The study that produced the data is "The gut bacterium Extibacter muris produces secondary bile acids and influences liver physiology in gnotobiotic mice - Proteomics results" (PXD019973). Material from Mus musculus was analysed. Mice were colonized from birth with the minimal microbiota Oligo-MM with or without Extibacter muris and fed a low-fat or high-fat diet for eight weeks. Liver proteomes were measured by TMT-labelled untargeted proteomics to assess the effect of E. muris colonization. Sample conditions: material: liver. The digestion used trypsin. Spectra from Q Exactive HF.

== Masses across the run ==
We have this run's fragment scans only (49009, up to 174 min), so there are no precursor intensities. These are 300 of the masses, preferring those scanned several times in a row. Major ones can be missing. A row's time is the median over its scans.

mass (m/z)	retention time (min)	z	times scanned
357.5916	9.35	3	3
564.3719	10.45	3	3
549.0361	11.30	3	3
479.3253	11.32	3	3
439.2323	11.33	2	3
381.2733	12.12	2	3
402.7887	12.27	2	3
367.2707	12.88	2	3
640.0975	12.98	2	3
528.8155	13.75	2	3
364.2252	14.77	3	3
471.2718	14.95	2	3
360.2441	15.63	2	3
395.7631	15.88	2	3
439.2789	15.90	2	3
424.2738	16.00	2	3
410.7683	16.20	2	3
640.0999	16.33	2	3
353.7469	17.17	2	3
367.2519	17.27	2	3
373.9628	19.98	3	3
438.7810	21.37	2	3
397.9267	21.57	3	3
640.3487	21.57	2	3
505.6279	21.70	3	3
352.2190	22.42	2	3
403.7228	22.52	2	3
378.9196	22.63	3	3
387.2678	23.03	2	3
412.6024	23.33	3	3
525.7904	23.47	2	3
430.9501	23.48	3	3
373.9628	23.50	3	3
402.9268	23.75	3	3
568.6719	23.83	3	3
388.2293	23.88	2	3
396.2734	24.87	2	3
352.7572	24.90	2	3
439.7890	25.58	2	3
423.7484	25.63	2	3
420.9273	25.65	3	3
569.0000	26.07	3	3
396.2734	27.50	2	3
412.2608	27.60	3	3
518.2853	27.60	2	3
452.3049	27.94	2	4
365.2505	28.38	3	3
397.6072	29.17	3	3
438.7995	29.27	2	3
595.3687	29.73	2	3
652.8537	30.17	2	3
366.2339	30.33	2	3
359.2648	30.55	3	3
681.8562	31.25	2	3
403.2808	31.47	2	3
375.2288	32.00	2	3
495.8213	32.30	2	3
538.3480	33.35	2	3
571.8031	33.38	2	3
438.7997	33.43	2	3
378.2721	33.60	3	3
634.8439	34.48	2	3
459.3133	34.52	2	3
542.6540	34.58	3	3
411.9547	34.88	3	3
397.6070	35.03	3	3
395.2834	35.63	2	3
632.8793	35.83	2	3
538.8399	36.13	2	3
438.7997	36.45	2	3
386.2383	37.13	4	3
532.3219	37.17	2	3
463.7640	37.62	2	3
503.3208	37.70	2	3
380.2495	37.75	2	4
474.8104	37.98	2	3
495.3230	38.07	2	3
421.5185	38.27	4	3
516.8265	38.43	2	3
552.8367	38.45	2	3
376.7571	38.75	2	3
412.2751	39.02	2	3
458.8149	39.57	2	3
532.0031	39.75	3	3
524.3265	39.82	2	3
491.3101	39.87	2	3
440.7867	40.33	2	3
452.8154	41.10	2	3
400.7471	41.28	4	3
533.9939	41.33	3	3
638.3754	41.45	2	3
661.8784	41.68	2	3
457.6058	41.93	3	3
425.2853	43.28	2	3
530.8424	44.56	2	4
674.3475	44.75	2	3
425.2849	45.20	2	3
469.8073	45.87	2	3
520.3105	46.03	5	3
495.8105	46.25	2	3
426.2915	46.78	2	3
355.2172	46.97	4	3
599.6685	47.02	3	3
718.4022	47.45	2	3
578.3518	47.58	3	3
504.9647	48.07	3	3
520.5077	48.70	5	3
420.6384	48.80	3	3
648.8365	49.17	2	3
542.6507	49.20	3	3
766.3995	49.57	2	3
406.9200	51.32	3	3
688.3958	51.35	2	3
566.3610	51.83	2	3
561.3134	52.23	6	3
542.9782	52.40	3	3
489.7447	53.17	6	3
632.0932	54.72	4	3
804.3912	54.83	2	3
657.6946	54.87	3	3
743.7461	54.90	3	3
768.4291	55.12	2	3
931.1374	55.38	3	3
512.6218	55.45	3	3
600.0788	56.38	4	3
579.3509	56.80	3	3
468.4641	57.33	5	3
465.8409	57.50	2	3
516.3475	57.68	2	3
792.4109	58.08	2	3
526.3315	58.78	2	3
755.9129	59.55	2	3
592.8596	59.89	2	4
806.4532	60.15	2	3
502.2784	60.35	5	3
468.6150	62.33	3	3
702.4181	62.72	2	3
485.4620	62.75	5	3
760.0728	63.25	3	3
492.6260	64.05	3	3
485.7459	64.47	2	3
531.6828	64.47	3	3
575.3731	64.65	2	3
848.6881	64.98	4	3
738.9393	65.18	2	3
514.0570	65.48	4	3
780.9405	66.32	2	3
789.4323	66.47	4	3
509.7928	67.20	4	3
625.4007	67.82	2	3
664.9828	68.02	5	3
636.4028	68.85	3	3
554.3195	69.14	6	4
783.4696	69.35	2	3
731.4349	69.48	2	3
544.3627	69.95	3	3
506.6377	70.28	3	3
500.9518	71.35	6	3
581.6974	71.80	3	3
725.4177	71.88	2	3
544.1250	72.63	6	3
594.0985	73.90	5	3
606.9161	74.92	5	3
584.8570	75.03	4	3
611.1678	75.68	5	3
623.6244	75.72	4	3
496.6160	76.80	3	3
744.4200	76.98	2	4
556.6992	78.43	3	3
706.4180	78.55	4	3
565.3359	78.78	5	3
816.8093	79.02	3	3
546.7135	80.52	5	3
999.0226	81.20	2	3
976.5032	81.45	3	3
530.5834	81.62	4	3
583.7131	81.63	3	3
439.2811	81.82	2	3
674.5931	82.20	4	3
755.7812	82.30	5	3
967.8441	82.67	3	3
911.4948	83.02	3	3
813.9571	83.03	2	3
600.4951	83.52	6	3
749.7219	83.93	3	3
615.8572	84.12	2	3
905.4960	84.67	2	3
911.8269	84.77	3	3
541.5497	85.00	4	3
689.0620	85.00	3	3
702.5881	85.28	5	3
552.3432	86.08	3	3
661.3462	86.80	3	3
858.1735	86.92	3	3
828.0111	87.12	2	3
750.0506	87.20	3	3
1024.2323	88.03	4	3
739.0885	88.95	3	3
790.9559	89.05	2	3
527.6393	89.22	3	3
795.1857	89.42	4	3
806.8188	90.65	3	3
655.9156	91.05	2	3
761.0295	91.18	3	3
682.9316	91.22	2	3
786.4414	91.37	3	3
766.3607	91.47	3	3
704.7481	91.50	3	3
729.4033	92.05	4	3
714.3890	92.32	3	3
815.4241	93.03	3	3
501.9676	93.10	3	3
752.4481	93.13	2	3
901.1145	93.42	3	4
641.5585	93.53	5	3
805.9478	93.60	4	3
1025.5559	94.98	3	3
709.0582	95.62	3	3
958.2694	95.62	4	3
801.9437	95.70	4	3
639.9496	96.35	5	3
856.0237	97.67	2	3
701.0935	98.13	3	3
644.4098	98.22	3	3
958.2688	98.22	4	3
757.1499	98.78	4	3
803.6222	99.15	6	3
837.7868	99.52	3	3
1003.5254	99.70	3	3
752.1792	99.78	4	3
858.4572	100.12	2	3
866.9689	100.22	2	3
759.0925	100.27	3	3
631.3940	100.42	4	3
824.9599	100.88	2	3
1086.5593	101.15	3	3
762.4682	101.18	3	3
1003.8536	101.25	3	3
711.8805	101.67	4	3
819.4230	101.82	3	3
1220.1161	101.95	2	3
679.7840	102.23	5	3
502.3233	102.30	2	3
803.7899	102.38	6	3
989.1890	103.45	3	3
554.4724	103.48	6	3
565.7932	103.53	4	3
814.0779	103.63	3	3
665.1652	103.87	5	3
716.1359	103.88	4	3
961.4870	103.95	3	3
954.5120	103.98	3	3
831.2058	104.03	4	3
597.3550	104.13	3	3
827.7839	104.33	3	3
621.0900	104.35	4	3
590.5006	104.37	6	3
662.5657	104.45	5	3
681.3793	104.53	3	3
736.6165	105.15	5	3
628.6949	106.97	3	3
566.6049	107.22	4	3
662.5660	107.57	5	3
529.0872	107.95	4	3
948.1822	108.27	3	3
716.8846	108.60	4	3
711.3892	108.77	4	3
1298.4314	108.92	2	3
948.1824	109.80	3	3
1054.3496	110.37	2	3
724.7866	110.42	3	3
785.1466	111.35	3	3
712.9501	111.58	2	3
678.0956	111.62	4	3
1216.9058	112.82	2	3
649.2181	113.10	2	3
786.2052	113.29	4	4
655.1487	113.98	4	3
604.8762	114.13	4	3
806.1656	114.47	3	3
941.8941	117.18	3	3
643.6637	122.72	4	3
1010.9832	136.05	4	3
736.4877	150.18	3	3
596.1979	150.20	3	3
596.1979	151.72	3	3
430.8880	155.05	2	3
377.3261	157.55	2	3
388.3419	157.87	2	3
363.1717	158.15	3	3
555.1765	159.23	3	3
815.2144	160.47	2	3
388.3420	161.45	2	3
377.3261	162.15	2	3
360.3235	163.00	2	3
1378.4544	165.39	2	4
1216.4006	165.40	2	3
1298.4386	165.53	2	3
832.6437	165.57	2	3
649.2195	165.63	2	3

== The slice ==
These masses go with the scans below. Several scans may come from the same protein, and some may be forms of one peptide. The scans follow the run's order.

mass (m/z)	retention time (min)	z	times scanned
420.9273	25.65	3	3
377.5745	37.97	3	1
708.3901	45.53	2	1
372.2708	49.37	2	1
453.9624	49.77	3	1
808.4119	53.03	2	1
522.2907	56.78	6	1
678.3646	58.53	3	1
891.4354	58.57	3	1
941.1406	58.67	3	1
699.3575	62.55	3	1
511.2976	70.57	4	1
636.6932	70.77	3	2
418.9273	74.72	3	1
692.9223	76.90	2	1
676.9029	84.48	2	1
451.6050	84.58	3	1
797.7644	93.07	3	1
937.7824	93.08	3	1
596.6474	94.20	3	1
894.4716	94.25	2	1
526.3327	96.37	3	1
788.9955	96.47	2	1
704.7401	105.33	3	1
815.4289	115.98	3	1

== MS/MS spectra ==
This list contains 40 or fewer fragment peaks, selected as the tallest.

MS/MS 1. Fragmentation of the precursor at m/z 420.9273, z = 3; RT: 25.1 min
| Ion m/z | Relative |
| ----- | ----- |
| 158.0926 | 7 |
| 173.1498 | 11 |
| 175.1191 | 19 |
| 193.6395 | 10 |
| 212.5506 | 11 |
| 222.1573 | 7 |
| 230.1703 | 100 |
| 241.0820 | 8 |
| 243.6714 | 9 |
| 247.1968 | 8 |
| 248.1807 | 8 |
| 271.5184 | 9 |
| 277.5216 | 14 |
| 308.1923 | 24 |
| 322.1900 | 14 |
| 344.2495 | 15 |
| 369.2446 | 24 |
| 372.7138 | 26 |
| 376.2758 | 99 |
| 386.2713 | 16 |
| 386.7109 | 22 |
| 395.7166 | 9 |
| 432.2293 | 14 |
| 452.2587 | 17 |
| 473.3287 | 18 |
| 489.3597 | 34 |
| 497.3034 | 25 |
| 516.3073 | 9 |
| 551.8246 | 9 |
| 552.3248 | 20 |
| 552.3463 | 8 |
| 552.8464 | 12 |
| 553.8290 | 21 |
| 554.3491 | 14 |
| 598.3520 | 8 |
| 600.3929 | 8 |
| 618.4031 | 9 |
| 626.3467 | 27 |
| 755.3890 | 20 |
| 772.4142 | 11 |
Peak labels: b1(2+) 193.64, whole tag 230.17, b4(2+) 322.19, y1 376.28, b1 386.27, b5(2+) 386.71, y2 489.36, b2-18 497.30, y3-18 600.39, y3 618.40, b4-17 626.35, b5-17 755.39, b5 772.41
Sequences that fit:
1. (tmt)-REAGEIK(tmt) | 0.90

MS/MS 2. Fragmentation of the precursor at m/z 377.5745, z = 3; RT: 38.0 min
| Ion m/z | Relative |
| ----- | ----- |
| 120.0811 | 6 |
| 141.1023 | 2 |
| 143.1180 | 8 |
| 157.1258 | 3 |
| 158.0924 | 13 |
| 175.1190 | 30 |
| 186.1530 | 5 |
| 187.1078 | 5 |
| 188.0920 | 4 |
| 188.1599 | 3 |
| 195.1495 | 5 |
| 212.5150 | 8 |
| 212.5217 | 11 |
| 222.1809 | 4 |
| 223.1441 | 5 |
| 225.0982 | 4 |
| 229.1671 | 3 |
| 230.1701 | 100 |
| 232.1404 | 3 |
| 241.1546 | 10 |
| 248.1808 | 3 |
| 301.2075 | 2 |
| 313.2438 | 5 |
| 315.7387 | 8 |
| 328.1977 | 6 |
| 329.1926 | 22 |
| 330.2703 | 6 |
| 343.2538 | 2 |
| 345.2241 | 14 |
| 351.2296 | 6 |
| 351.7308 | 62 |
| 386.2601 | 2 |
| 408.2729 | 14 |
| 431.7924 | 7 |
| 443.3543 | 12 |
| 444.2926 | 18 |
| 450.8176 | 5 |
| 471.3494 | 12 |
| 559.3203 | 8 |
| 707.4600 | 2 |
Peak labels: y1-17 158.09, y1 175.12, whole tag 230.17, y3-17 328.20, a1 330.27, y3 345.22, a2 443.35, y4 444.29, b2 471.35, y5 559.32
Sequences that fit:
1. K(tmt)LTDVGIR | 0.60
2. (tmt)-KLTDVGIR | 0.30
The fragments leave the site open.

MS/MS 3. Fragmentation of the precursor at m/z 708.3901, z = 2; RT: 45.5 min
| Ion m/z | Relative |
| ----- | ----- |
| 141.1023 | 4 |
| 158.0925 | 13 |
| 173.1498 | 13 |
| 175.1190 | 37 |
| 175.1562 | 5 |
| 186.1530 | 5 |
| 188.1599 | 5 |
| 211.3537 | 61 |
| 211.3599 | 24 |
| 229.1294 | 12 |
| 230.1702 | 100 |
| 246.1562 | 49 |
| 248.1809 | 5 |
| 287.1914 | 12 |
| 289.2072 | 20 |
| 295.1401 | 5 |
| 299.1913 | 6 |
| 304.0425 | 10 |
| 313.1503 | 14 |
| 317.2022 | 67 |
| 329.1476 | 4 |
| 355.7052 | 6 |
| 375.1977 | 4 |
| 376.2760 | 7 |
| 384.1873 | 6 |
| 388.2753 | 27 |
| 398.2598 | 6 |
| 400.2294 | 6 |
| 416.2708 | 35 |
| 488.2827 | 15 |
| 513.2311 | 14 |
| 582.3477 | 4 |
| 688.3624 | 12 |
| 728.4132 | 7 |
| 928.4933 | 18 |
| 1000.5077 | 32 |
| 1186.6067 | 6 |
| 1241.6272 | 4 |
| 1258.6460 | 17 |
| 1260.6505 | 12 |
Peak labels: y1-17 158.09, y1 175.12, y2-17 229.13, whole tag 230.17, y2 246.16, a1 289.21, int. PSQ-18 295.14, int. PSQ 313.15, b1 317.20, int. QAE 329.15, y3 375.20, int. PSQA 384.19, a2 388.28, b2-18 398.26, b2 416.27, y4 488.28, int. PSQAE 513.23, b4-18 582.35, y6 688.36, b5 728.41, b7 928.49, y9 1000.51
Sequences that fit:
1. (tmt)-SVPSQAEIEAR | 0.99

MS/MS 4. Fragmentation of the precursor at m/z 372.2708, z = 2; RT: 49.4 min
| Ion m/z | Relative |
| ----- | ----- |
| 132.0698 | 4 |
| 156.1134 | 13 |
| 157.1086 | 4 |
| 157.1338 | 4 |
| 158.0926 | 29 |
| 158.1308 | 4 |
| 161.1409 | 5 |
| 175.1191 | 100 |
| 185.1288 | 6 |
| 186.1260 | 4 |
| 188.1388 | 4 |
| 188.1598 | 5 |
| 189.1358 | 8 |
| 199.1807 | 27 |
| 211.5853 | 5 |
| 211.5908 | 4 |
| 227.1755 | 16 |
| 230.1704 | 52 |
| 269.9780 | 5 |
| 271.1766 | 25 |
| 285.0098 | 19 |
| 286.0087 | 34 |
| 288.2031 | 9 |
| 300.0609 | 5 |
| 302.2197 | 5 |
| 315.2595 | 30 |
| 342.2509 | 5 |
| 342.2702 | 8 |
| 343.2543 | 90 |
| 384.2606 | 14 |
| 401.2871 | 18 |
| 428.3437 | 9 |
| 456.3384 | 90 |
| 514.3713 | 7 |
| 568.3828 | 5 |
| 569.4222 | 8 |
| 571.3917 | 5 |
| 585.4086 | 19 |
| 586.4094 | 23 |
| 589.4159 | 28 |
Peak labels: no assignments
Sequences that fit: no reliable match

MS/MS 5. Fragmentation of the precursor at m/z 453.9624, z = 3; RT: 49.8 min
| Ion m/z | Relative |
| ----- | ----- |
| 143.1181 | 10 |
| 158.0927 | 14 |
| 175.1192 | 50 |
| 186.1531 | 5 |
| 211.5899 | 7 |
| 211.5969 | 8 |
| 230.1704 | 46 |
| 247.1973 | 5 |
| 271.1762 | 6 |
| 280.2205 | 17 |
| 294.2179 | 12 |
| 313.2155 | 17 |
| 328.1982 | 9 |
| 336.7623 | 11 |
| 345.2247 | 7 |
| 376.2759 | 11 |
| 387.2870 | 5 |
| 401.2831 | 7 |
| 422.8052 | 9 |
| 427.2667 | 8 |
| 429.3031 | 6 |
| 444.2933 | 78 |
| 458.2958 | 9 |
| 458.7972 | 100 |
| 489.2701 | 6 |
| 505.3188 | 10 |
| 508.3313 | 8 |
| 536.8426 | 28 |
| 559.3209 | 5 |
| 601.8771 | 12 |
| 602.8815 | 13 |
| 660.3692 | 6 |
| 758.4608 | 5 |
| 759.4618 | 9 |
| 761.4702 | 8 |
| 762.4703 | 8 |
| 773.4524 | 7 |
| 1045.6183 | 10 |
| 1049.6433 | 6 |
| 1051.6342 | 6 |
Peak labels: y1-17 158.09, y1 175.12, whole tag 230.17, y2-17 271.18, b1(2+) 294.22, y3-17 328.20, y3 345.22, b3(2+) 401.28, y4-17 427.27, y4 444.29, b4(2+) 458.80, b5(2+) 508.33, b6(2+) 536.84, y5 559.32, y6 660.37, y7 773.45
Sequences that fit:
1. (tmt)-K(tmt)LTDVGIR | 0.99

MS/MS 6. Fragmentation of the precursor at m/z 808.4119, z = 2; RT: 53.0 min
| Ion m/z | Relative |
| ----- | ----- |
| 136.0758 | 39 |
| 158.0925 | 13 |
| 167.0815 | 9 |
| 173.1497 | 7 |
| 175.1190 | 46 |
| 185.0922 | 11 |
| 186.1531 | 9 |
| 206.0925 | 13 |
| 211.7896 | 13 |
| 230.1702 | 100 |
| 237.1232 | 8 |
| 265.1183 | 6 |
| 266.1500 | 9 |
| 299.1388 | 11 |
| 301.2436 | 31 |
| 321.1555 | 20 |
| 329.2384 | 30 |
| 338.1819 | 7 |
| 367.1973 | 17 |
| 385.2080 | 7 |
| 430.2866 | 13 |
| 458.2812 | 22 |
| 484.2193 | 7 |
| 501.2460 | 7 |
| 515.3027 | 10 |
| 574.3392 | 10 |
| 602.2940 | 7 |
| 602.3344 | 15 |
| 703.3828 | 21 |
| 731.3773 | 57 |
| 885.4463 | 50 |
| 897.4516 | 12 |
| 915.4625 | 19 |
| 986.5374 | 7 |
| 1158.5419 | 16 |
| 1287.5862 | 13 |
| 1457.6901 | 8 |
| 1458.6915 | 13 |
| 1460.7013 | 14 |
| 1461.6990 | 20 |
Peak labels: immonium Y 136.08, y1-17 158.09, int. PS-18 167.08, y1 175.12, int. PS 185.09, whole tag 230.17, int. TY-28 237.12, int. TY 265.12, a1 301.24, y2-17 321.16, b1 329.24, y2 338.18, int. PSVT 385.21, a2 430.29, b2 458.28, y3-17 484.22, y3 501.25, b3 515.30, a4 574.34, y4 602.29, b4 602.33, a5 703.38, b5 731.38, y7 885.45, b7-18 897.45, b7 915.46, y10 1158.54, y11 1287.59
Sequences that fit:
1. (tmt)-VEGSEPSVTYYR | 0.99

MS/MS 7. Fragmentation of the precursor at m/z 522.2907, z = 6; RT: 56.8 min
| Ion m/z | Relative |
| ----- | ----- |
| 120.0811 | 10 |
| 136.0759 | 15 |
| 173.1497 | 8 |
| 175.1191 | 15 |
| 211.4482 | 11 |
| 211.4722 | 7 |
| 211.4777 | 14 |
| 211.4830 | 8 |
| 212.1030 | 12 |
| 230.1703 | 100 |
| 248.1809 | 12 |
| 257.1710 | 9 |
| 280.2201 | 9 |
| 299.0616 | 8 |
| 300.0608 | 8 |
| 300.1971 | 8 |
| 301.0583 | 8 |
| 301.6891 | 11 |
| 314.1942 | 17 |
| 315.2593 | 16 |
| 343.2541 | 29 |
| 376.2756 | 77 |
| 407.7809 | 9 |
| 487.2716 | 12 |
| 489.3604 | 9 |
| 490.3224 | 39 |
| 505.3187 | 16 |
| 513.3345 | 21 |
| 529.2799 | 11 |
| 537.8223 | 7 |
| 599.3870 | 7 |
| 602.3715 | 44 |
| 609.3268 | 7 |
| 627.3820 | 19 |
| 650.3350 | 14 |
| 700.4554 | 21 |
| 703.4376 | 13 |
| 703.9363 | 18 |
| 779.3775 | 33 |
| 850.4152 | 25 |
Peak labels: immonium F 120.08, whole tag 230.17, y2(2+) 257.17, b3(2+) 314.19, a1 315.26, b1 343.25, y1 376.28, b2 490.32, y2 513.33, b7(2+) 529.28, a3 599.39, b3 627.38
Sequences that fit:
1. (tmt)-LFHVSEDPSDPNEK(tmt)HPNLVHK(tmt) via the M+2 peak | 0.80
2. something unlisted | 0.20

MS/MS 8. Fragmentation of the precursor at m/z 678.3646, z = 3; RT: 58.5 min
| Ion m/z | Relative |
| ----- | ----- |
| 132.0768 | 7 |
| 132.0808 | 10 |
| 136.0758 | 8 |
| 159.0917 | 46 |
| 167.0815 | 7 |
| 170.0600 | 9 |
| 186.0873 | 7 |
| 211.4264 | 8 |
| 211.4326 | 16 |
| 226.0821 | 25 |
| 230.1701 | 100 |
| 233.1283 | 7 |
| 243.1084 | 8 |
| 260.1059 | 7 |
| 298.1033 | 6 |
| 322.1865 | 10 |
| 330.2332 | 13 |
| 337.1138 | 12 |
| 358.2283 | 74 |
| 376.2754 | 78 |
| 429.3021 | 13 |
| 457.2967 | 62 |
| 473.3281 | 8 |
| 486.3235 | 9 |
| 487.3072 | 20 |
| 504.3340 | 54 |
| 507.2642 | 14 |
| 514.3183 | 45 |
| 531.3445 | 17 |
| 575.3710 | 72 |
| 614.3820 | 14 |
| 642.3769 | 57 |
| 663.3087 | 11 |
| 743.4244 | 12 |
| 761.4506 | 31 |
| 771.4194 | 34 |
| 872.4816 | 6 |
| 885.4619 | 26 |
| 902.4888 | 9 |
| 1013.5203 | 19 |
Peak labels: immonium W 159.09, int. GQ 186.09, whole tag 230.17, int. NQ 243.11, int. QM 260.11, a1 330.23, b1 358.23, y1 376.28, a2 429.30, b2 457.30, a3 486.32, y2-17 487.31, y2 504.33, b3 514.32, y3 575.37, a4 614.38, b4 642.38, a5 743.42, y4 761.45, b5 771.42, y5-17 872.48, b6 885.46, b7 1013.52
Sequences that fit:
1. (tmt)-QVGQENQMQWAQK(tmt) | 0.90

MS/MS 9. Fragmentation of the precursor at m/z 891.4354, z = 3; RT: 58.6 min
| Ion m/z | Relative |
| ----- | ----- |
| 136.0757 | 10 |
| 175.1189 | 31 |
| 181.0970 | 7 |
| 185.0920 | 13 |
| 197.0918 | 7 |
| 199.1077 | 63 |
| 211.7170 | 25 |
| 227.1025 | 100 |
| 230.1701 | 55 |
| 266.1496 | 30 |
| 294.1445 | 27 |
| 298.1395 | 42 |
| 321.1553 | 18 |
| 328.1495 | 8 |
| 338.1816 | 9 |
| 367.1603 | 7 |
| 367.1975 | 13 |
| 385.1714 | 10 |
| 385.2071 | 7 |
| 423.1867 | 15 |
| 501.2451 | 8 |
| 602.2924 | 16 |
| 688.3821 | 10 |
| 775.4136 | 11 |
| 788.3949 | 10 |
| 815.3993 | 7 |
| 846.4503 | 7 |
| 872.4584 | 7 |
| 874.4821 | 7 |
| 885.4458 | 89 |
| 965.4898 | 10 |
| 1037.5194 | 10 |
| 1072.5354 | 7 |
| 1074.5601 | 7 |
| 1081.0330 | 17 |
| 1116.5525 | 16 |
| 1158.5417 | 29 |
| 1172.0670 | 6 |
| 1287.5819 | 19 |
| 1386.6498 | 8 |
Compared with scan 6, the neutral mass is about 1056.48 Da heavier. The peaks in common include that scan's y1, y2, y3, y4, y7, y10 and y11.
Peak labels: immonium Y 136.08, y1 175.12, int. TP-18 181.10, int. PS 185.09, b2-18 197.09, int. TP 199.11, int. PE 227.10, whole tag 230.17, b3-18 294.14, int. PEA 298.14, y2-17 321.16, int. TPE 328.15, y2 338.18, int. PEAS 385.17, int. PSVT 385.21, b4-18 423.19, y3 501.25, y4 602.29, y6 788.39, y13(2+) 872.46, y7 885.45, y15(2+) 965.49, y17(2+) 1037.52, y18(2+) 1081.03, y19(2+) 1116.55, y10 1158.54, y20-18(2+) 1172.07, y11 1287.58, y12 1386.65
Sequences that fit:
1. (ac)-ATPEASGSGEK(tmt)VEGSEPSVTYYR | 0.99

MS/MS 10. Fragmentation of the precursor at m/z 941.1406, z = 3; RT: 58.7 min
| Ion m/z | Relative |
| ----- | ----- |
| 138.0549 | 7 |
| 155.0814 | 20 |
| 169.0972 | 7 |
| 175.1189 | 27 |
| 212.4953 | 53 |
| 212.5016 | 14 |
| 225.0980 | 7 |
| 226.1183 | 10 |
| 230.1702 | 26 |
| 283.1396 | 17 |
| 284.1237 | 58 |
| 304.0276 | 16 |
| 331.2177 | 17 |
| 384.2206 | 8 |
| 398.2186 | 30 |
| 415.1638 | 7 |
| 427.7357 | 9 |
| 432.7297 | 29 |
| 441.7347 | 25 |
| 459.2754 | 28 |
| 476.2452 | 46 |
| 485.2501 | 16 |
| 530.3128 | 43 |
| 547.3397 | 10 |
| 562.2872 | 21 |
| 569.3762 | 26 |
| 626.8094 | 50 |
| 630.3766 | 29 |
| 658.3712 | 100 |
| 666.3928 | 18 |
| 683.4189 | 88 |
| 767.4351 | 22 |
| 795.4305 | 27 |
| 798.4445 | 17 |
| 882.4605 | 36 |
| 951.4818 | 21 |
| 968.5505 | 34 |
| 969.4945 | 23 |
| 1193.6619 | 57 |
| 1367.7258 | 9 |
Peak labels: int. PG 155.08, int. PA 169.10, y1 175.12, int. HS 225.10, int. PQ 226.12, whole tag 230.17, int. PQG 283.14, int. PGE 284.12, b1 331.22, b5(2+) 398.22, int. PGEM 415.16, b6-18(2+) 432.73, b6(2+) 441.73, b2 459.28, b7-18(2+) 476.25, b7(2+) 485.25, b3 530.31, b9(2+) 562.29, y5 569.38, b10(2+) 626.81, a4 630.38, b4 658.37, y6-17 666.39, y6 683.42, a5 767.44, b5 795.43, y7 798.44, b6 882.46, b7-18 951.48, y9 968.55, b7 969.49, y11 1193.66, y13 1367.73
Sequences that fit:
1. (tmt)-TQAQHSSPGEMASSPQGLDNPALLR | 0.99

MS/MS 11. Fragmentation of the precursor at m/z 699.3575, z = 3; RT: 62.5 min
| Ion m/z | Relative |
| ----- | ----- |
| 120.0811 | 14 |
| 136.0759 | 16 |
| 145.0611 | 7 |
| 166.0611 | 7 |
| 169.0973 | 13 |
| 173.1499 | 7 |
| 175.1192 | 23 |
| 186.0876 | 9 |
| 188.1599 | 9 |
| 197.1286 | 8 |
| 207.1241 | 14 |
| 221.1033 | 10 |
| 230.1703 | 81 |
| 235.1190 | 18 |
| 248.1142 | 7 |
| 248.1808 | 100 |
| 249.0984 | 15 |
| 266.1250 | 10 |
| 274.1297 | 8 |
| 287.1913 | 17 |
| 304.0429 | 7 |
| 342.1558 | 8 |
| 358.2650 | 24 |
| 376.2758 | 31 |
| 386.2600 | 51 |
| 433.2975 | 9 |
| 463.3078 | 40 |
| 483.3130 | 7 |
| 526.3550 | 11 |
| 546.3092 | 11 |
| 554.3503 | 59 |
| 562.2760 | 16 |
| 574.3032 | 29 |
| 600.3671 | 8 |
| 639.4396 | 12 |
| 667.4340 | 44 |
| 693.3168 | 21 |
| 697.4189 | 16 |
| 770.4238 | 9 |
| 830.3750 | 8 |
Peak labels: y1 175.12, whole tag 230.17, b1 287.19, a2 358.27, b2 386.26, b3 483.31, a4 526.36, b4 554.35, y4 562.28, a5 639.44, b5 667.43, y5 693.32, y6 830.38
Sequences that fit:
1. (tmt)-GVPALIENDQHMNC(cam)IR | 0.99

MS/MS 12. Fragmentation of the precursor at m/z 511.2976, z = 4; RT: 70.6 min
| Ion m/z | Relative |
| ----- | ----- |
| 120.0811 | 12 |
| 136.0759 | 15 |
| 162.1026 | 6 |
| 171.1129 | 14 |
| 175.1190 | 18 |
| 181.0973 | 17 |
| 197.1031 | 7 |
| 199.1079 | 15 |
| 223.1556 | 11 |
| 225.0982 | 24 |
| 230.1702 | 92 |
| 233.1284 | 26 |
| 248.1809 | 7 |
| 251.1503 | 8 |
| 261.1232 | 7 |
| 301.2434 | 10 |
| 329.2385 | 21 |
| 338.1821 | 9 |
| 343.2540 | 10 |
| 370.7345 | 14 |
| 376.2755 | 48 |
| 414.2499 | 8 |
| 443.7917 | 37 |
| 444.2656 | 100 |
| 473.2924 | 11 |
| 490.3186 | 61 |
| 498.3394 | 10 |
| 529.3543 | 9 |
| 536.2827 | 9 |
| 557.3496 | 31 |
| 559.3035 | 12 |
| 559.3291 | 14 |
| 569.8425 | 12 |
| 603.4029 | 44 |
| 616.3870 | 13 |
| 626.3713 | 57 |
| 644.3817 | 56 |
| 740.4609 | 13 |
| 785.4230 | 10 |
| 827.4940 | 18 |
Peak labels: immonium Y 136.08, int. PT-28 171.11, int. PT-18 181.10, int. SH-28 197.10, int. PT 199.11, int. HI-28 223.16, int. SH 225.10, whole tag 230.17, int. PY-28 233.13, int. HI 251.15, int. PY 261.12, a1 301.24, b1 329.24, int. ISH 338.18, y4(2+) 370.73, y1 376.28, y5(2+) 414.25, b2 444.27, y2-17 473.29, y2 490.32, a3 529.35, int. PTISH 536.28, b3 557.35, y8(2+) 569.84, y3 603.40, a4 616.39, b4-18 626.37, b4 644.38, y4 740.46, y5 827.49
Sequences that fit:
1. (tmt)-VDLSPYPTISHINK(tmt) | 0.99

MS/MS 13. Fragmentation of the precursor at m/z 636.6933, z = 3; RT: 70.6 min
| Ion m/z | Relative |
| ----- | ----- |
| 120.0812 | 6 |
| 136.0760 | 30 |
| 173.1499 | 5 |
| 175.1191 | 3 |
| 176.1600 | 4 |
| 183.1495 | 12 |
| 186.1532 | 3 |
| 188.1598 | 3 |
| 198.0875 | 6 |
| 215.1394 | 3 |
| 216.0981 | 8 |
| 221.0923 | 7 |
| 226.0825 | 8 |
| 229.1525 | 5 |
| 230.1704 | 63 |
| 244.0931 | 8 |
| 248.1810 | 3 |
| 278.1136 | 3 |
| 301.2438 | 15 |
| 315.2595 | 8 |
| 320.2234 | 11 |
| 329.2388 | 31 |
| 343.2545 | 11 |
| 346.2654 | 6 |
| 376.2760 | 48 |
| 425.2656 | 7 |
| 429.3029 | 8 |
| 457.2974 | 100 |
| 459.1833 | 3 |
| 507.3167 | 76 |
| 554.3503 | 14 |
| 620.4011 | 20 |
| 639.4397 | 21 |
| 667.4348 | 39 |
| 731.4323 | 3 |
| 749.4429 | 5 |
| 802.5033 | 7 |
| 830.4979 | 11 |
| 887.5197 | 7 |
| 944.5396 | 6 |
Peak labels: immonium Y 136.08, int. TN-18 198.09, int. TN 216.10, int. YG 221.09, int. NE-18 226.08, whole tag 230.17, int. NE 244.09, int. YGG 278.11, a1 301.24, b1 329.24, y1 376.28, a2 429.30, b2 457.30, y2 507.32, b3 554.35, y3 620.40, a4 639.44, b4 667.43, y4-18 731.43, y4 749.44, a5 802.50, b5 830.50, b6 887.52, b7 944.54
Sequences that fit:
1. (tmt)-VQPIYGGTNEIMK(tmt) | 0.99

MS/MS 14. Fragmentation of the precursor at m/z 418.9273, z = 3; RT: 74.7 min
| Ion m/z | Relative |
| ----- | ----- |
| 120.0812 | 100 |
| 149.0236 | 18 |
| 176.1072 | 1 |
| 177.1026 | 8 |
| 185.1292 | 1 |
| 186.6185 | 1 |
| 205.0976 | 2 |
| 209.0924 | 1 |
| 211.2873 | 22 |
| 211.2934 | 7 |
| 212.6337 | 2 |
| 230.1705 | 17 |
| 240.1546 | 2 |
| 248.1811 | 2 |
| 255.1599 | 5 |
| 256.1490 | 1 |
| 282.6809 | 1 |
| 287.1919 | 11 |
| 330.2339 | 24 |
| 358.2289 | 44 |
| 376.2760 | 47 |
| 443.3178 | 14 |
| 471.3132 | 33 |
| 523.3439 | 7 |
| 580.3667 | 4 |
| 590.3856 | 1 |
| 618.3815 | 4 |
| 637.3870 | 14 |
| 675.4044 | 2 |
Peak labels: immonium F 120.08, int. FG-28 177.10, int. AI 185.13, int. FG 205.10, whole tag 230.17, b1 287.19, a2 330.23, b2 358.23, y1 376.28, a3 443.32, b3 471.31, y2 523.34, y3 580.37, a4 590.39, b4 618.38, y4 637.39, b5 675.40
Sequences that fit:
1. (tmt)-GAIFGGFK(tmt) | 0.99

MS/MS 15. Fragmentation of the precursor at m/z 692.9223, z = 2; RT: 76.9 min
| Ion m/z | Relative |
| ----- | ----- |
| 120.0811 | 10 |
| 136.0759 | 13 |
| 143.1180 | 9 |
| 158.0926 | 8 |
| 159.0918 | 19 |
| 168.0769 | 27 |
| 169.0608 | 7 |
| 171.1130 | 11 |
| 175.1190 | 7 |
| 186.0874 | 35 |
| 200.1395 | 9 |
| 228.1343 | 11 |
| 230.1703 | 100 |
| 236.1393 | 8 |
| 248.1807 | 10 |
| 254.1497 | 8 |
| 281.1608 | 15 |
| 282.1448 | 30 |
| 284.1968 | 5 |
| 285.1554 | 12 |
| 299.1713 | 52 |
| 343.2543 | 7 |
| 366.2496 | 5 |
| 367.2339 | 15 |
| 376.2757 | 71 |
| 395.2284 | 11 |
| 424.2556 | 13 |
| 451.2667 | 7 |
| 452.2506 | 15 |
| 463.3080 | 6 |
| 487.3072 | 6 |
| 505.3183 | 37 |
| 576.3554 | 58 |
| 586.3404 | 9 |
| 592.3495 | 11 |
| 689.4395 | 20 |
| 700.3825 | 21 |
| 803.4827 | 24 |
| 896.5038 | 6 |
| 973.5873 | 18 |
Peak labels: int. GL-28 143.12, a2 158.09, b2-18 168.08, b2-17 169.06, int. GL 171.11, b2 186.09, int. IN-28 200.14, int. IN 228.13, whole tag 230.17, b3-18 281.16, b3-17 282.14, int. GLL 284.20, int. GIN 285.16, b3 299.17, y1 376.28, b4-17 395.23, b5-18 451.27, b5-17 452.25, y2-18 487.31, y2 505.32, y3 576.36, y4 689.44, y5 803.48, y7 973.59
Sequences that fit:
1. QGLLGINIAEK(tmt) | 0.99

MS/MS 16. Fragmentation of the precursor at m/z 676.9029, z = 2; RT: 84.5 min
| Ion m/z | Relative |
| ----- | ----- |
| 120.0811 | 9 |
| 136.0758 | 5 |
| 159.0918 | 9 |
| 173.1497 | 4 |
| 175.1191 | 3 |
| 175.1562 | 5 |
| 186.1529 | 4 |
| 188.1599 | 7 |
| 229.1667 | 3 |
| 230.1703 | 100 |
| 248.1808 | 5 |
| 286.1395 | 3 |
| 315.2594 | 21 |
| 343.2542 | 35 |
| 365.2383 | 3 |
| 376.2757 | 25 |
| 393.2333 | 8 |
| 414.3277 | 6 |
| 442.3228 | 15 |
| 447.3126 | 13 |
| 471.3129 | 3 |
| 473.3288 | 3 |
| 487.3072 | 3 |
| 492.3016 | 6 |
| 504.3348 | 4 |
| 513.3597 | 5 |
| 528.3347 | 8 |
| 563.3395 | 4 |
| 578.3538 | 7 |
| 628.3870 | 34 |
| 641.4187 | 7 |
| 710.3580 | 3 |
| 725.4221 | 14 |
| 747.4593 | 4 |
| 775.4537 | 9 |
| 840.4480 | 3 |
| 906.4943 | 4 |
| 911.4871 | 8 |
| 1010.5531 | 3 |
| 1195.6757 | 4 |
Peak labels: immonium F 120.08, whole tag 230.17, int. VAD 286.14, a1 315.26, b1 343.25, y1 376.28, a2 414.33, b2 442.32, y2 447.31, b3 513.36, y3 578.35, b4 628.39, y4 725.42, a5 747.46, b5 775.45, y5 840.45, b6 906.49, y6 911.49, y7 1010.55
Sequences that fit:
1. (tmt)-LVADFMAK(tmt) | 0.99

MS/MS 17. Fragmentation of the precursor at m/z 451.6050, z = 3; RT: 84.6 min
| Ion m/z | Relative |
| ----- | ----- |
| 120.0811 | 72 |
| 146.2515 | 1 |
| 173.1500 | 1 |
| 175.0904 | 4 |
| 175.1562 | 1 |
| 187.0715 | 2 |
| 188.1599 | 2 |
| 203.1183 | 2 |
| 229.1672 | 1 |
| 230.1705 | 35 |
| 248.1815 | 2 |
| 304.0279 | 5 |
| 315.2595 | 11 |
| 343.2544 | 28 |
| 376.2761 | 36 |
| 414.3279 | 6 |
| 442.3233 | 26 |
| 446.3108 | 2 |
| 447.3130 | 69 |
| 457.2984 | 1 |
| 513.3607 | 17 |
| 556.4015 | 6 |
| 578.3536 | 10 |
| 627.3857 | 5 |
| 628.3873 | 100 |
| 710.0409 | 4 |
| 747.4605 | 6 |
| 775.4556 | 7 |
The same neutral mass as scan 16, in a different charge state and at about the same time. Shared peaks include that scan's b1, b2, b3, b4, b5, y1, y2 and y3.
Peak labels: immonium F 120.08, int. AD 187.07, whole tag 230.17, a1 315.26, b1 343.25, y1 376.28, a2 414.33, b2 442.32, y2 447.31, b3 513.36, y3 578.35, b4 628.39, a5 747.46, b5 775.46
Sequences that fit:
1. (tmt)-LVADFMAK(tmt) | 0.99

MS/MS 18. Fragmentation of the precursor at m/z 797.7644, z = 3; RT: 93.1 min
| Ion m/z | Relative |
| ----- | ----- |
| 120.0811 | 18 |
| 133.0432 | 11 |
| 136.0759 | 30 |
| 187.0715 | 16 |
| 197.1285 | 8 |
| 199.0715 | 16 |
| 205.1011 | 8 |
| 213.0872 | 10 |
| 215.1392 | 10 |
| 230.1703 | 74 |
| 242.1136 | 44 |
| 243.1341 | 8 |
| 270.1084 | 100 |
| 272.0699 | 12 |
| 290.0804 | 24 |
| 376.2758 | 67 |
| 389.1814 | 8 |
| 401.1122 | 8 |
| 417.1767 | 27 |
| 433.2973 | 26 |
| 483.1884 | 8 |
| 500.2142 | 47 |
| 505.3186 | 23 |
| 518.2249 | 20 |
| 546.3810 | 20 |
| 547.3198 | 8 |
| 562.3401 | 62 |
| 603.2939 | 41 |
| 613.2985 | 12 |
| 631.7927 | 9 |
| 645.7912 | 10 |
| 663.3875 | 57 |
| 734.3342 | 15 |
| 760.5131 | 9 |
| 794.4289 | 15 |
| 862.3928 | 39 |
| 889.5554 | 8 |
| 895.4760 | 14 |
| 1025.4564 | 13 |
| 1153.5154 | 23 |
Peak labels: immonium Y 136.08, whole tag 230.17, y1 376.28, y2 433.30, y3 546.38, b4 603.29, b9(2+) 645.79, b5 734.33, y5 760.51, b6 862.39, y6 889.56, b7 1025.46, b8 1153.52
Sequences that fit:
1. (tmt)-GSNDMQYQHVIETLIGK(tmt) | 0.99

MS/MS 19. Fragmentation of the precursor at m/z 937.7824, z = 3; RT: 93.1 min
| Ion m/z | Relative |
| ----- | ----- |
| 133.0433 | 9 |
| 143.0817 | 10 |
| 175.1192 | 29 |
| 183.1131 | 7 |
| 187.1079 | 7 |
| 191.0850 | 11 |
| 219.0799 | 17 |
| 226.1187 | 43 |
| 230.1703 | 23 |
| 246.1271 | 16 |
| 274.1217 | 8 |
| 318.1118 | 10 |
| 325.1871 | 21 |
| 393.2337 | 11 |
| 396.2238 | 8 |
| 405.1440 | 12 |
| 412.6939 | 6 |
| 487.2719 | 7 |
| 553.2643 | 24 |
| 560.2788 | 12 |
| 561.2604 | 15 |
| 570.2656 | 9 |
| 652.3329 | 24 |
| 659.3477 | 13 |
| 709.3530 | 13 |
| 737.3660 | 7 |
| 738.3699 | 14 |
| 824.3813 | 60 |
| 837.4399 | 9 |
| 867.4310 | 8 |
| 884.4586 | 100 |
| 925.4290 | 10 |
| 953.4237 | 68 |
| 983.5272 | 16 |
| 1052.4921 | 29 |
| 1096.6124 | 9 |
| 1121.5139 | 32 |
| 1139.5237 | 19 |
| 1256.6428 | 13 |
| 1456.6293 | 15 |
Peak labels: immonium C(cam) 133.04, y1 175.12, int. VS 187.11, int. SM-28 191.09, int. SM 219.08, int. PQ 226.12, whole tag 230.17, int. C(cam)L-28 246.13, int. C(cam)L 274.12, int. MAD 318.11, int. VPQ 325.19, b1 393.23, int. PQVA 396.22, int. SMAD 405.14, b2 553.26, y5 560.28, b3 652.33, y6 659.35, b4 709.35, b5 824.38, y8-17 867.43, y8 884.46, a6 925.43, b6 953.42, y9 983.53, b7 1052.49, y10 1096.61, b8-18 1121.51, b8 1139.52, y11 1256.64, b11 1456.63
Sequences that fit:
1. (tmt)-YC(cam)VGDEVSMADVC(cam)LVPQVANAER | 0.99

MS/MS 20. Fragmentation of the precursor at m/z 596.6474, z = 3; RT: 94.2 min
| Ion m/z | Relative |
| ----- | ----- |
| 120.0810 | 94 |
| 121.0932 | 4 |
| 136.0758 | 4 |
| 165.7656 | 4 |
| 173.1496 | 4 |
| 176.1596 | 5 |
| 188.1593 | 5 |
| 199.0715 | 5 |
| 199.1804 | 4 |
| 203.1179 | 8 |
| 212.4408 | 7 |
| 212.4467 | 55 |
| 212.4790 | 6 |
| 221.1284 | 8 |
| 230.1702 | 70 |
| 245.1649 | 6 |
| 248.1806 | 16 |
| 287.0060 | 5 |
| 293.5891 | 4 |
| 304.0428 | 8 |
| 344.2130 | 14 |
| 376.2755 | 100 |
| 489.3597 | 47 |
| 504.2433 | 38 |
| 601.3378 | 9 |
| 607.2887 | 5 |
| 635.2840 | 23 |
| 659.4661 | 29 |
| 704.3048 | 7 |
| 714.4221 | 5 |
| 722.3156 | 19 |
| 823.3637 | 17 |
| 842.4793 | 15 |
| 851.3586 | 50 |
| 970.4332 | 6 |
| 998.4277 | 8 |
Peak labels: immonium F 120.08, whole tag 230.17, b1 344.21, y1 376.28, y2 489.36, b2 504.24, a3 607.29, b3 635.28, y4 659.47, b4-18 704.30, b4 722.32, a5 823.36, b5 851.36, a6 970.43, b6 998.43
Sequences that fit:
1. (tmt)-NC(cam)MSEFMGLIK(tmt) | 0.99

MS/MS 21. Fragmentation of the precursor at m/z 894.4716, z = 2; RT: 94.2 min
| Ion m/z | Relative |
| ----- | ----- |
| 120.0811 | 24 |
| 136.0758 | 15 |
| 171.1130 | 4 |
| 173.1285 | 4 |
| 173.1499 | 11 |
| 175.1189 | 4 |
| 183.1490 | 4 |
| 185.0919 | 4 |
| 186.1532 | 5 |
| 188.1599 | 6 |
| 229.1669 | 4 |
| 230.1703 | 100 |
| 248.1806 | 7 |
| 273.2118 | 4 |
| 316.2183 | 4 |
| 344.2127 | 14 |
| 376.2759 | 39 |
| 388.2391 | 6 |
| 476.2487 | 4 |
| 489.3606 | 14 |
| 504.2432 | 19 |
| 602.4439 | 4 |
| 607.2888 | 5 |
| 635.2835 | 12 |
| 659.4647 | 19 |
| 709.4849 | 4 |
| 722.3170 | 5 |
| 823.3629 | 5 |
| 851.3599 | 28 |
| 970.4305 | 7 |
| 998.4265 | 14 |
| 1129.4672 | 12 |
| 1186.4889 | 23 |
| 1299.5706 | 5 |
The same neutral mass as scan 20, in a different charge state and at about the same time. The peaks in common include scan 20's b2, b3, b4, b5, b6, y1, y2 and y4.
Peak labels: immonium F 120.08, int. GL 171.11, whole tag 230.17, a1 316.22, b1 344.21, y1 376.28, a2 476.25, y2 489.36, b2 504.24, y3 602.44, a3 607.29, b3 635.28, y4 659.46, b4 722.32, a5 823.36, b5 851.36, a6 970.43, b6 998.43, b7 1129.47, b8 1186.49, b9 1299.57
Sequences that fit:
1. (tmt)-NC(cam)MSEFMGLIK(tmt) | 0.90

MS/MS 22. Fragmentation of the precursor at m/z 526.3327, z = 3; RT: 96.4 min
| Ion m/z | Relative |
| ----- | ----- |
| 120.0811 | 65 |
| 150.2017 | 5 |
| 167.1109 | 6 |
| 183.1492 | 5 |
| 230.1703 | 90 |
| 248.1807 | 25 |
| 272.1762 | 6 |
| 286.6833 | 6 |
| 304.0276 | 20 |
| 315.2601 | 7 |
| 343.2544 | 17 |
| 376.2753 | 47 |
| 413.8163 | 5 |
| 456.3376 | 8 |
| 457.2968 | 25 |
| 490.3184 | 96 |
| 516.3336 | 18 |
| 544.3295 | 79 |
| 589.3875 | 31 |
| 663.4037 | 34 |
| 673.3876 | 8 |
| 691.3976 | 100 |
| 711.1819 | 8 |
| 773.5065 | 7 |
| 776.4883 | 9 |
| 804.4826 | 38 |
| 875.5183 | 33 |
Peak labels: immonium F 120.08, whole tag 230.17, y3-17(2+) 286.68, a1 315.26, b1 343.25, y1 376.28, b2 457.30, y2 490.32, a3 516.33, b3 544.33, y3 589.39, a4 663.40, b4-18 673.39, b4 691.40, y5 773.51, a5 776.49, b5 804.48, b6 875.52
Sequences that fit:
1. (tmt)-LNSFIALVNK(tmt) | 0.99

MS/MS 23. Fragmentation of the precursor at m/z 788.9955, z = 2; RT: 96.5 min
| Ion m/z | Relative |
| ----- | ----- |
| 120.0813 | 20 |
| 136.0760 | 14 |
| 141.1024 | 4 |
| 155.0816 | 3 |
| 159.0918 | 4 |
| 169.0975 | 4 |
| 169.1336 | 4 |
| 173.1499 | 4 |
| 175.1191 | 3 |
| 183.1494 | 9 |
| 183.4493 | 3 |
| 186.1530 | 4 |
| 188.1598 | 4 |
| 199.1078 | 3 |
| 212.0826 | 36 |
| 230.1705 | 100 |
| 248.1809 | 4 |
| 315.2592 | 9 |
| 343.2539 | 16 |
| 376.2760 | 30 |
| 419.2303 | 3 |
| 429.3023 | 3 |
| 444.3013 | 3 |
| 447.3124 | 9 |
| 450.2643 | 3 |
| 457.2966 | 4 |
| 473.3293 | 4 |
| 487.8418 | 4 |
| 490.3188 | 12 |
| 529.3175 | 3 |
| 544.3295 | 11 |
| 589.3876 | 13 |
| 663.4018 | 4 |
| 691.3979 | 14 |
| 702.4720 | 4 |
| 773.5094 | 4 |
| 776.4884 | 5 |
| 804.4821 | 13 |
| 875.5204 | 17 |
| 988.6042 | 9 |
The same neutral mass as scan 22, in a different charge state and at about the same time. Recurring here: scan 22's b3, b4, b5, b6, y1, y2, y3 and y5.
Peak labels: immonium F 120.08, whole tag 230.17, a1 315.26, b1 343.25, y1 376.28, int. SFIA 419.23, a2 429.30, b2 457.30, y2 490.32, b3 544.33, y3 589.39, a4 663.40, b4 691.40, y4 702.47, y5 773.51, a5 776.49, b5 804.48, b6 875.52, b7 988.60
Sequences that fit:
1. (tmt)-LNSFIALVNK(tmt) | 0.99

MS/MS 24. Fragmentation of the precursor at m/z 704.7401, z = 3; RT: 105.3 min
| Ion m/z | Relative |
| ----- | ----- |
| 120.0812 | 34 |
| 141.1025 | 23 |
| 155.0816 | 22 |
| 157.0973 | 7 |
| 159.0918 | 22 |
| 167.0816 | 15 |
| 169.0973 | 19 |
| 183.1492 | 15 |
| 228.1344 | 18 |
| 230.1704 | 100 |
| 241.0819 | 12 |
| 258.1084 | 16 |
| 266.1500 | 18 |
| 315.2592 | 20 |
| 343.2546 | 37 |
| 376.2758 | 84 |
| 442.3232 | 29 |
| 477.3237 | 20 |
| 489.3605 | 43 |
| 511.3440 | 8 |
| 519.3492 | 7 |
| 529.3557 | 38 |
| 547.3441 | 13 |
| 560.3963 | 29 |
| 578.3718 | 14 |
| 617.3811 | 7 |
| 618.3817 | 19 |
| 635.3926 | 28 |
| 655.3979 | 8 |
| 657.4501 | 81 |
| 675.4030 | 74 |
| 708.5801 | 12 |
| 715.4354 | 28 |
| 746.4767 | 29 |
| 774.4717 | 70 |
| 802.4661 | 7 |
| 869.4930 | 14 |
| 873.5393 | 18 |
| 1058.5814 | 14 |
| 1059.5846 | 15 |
Peak labels: immonium F 120.08, int. GV 157.10, int. VQ 228.13, whole tag 230.17, int. QE 258.11, a1 315.26, b1 343.25, y1 376.28, y2 477.32, a3 519.35, b3 547.34, y3 578.37, y4-18 617.38, b4 618.38, y4 635.39, b5 675.40, a6 746.48, b6 774.47, y6 869.49, b7 873.54
Sequences that fit:
1. (tmt)-LGFAGVVQEISFGTTK(tmt) | 0.99

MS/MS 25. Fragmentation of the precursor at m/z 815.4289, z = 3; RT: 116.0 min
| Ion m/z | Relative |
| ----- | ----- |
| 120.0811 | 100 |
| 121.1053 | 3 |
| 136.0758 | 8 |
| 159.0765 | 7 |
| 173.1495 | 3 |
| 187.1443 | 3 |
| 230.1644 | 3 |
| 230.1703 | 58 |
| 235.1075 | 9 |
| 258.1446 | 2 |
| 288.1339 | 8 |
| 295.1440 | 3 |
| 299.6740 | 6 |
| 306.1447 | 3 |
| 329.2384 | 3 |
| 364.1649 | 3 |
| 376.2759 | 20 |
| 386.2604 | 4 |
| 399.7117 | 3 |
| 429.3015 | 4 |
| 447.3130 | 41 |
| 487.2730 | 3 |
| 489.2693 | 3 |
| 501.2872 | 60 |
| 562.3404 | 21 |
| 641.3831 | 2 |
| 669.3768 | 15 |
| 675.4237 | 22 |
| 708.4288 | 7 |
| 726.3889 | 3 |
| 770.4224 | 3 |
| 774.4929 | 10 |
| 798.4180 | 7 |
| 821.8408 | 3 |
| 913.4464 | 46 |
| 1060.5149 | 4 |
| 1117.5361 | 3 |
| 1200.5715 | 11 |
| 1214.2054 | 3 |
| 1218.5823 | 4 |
Peak labels: immonium F 120.08, int. GT 159.08, whole tag 230.17, int. FS 235.11, int. SAV 258.14, int. FGT-18 288.13, int. FF 295.14, int. FGT 306.14, b1 329.24, y1 376.28, b2 386.26, y2-18 429.30, y2 447.31, b3 501.29, y3 562.34, a5 641.38, b5 669.38, y4 675.42, a6 770.42, y5 774.49, b6 798.42, b7 913.45, b8 1060.51, b9 1117.54, b10-18 1200.57, b10 1218.58
Sequences that fit:
1. (tmt)-VGDPAEDFGTFFSAVIDAK(tmt) | 0.99

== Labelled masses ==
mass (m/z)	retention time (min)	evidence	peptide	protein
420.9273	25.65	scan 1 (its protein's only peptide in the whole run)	(tmt)-REAGEIK(tmt)	Usp45 (rests on one peptide)
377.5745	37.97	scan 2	K(tmt)LTDVGIR (site uncertain)	Acadl
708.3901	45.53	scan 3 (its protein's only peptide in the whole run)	(tmt)-SVPSQAEIEAR	Zfyve19 (rests on one peptide)
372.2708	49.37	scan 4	not assigned	-
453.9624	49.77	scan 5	(tmt)-K(tmt)LTDVGIR	Acadl
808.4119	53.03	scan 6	(tmt)-VEGSEPSVTYYR	Cyb5b
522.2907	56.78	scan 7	(tmt)-LFHVSEDPSDPNEK(tmt)HPNLVHK(tmt) via the M+2 peak (uncertain)	Agl, if the peptide is right
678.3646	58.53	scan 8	(tmt)-QVGQENQMQWAQK(tmt)	Gstz1
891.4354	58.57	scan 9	(ac)-ATPEASGSGEK(tmt)VEGSEPSVTYYR	Cyb5b
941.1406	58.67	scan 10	(tmt)-TQAQHSSPGEMASSPQGLDNPALLR	Ddi2
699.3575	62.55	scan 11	(tmt)-GVPALIENDQHMNC(cam)IR	Agl
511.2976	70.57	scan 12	(tmt)-VDLSPYPTISHINK(tmt)	Gstz1
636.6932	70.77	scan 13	(tmt)-VQPIYGGTNEIMK(tmt)	Acadl
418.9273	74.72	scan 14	(tmt)-GAIFGGFK(tmt)	Adh1
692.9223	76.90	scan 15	QGLLGINIAEK(tmt)	Acadl
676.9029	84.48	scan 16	(tmt)-LVADFMAK(tmt)	Adh1
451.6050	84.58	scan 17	(tmt)-LVADFMAK(tmt)	Adh1
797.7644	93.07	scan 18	(tmt)-GSNDMQYQHVIETLIGK(tmt)	Cct5
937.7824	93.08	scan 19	(tmt)-YC(cam)VGDEVSMADVC(cam)LVPQVANAER	Gstz1
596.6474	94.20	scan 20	(tmt)-NC(cam)MSEFMGLIK(tmt)	Hgd
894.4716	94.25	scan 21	(tmt)-NC(cam)MSEFMGLIK(tmt)	Hgd
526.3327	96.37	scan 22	(tmt)-LNSFIALVNK(tmt)	Cyp2d26
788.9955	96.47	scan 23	(tmt)-LNSFIALVNK(tmt)	Cyp2d26
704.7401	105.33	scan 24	(tmt)-LGFAGVVQEISFGTTK(tmt)	Cct5
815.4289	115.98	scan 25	(tmt)-VGDPAEDFGTFFSAVIDAK(tmt)	Aldh4a1

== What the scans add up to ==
- Scans 2, 5, 13 and 15: 3 peptides of Long-chain specific acyl-CoA dehydrogenase, mitochondrial (Acadl, P51174). These scans cover residues 43-50, 96-106 and 407-419 of its 430 residues.
- Scans 6 and 9: 2 peptides of Cytochrome b5 type B (Cyb5b, Q9CQX2). These scans cover residues 2-24 of its 146 residues.
- Scans 8, 12 and 19: 3 peptides of Maleylacetoacetate isomerase (Gstz1, Q9WVL0). These scans cover residues 121-133, 153-175 and 178-191 of its 216 residues.
- Scans 14, 16 and 17: 2 peptides of Alcohol dehydrogenase 1 (Adh1, P00329). These scans cover residues 317-324 and 332-339 of its 375 residues.
- Scans 18 and 24: 2 peptides of T-complex protein 1 subunit epsilon (Cct5, P80316). These scans cover residues 353-368 and 497-513 of its 541 residues.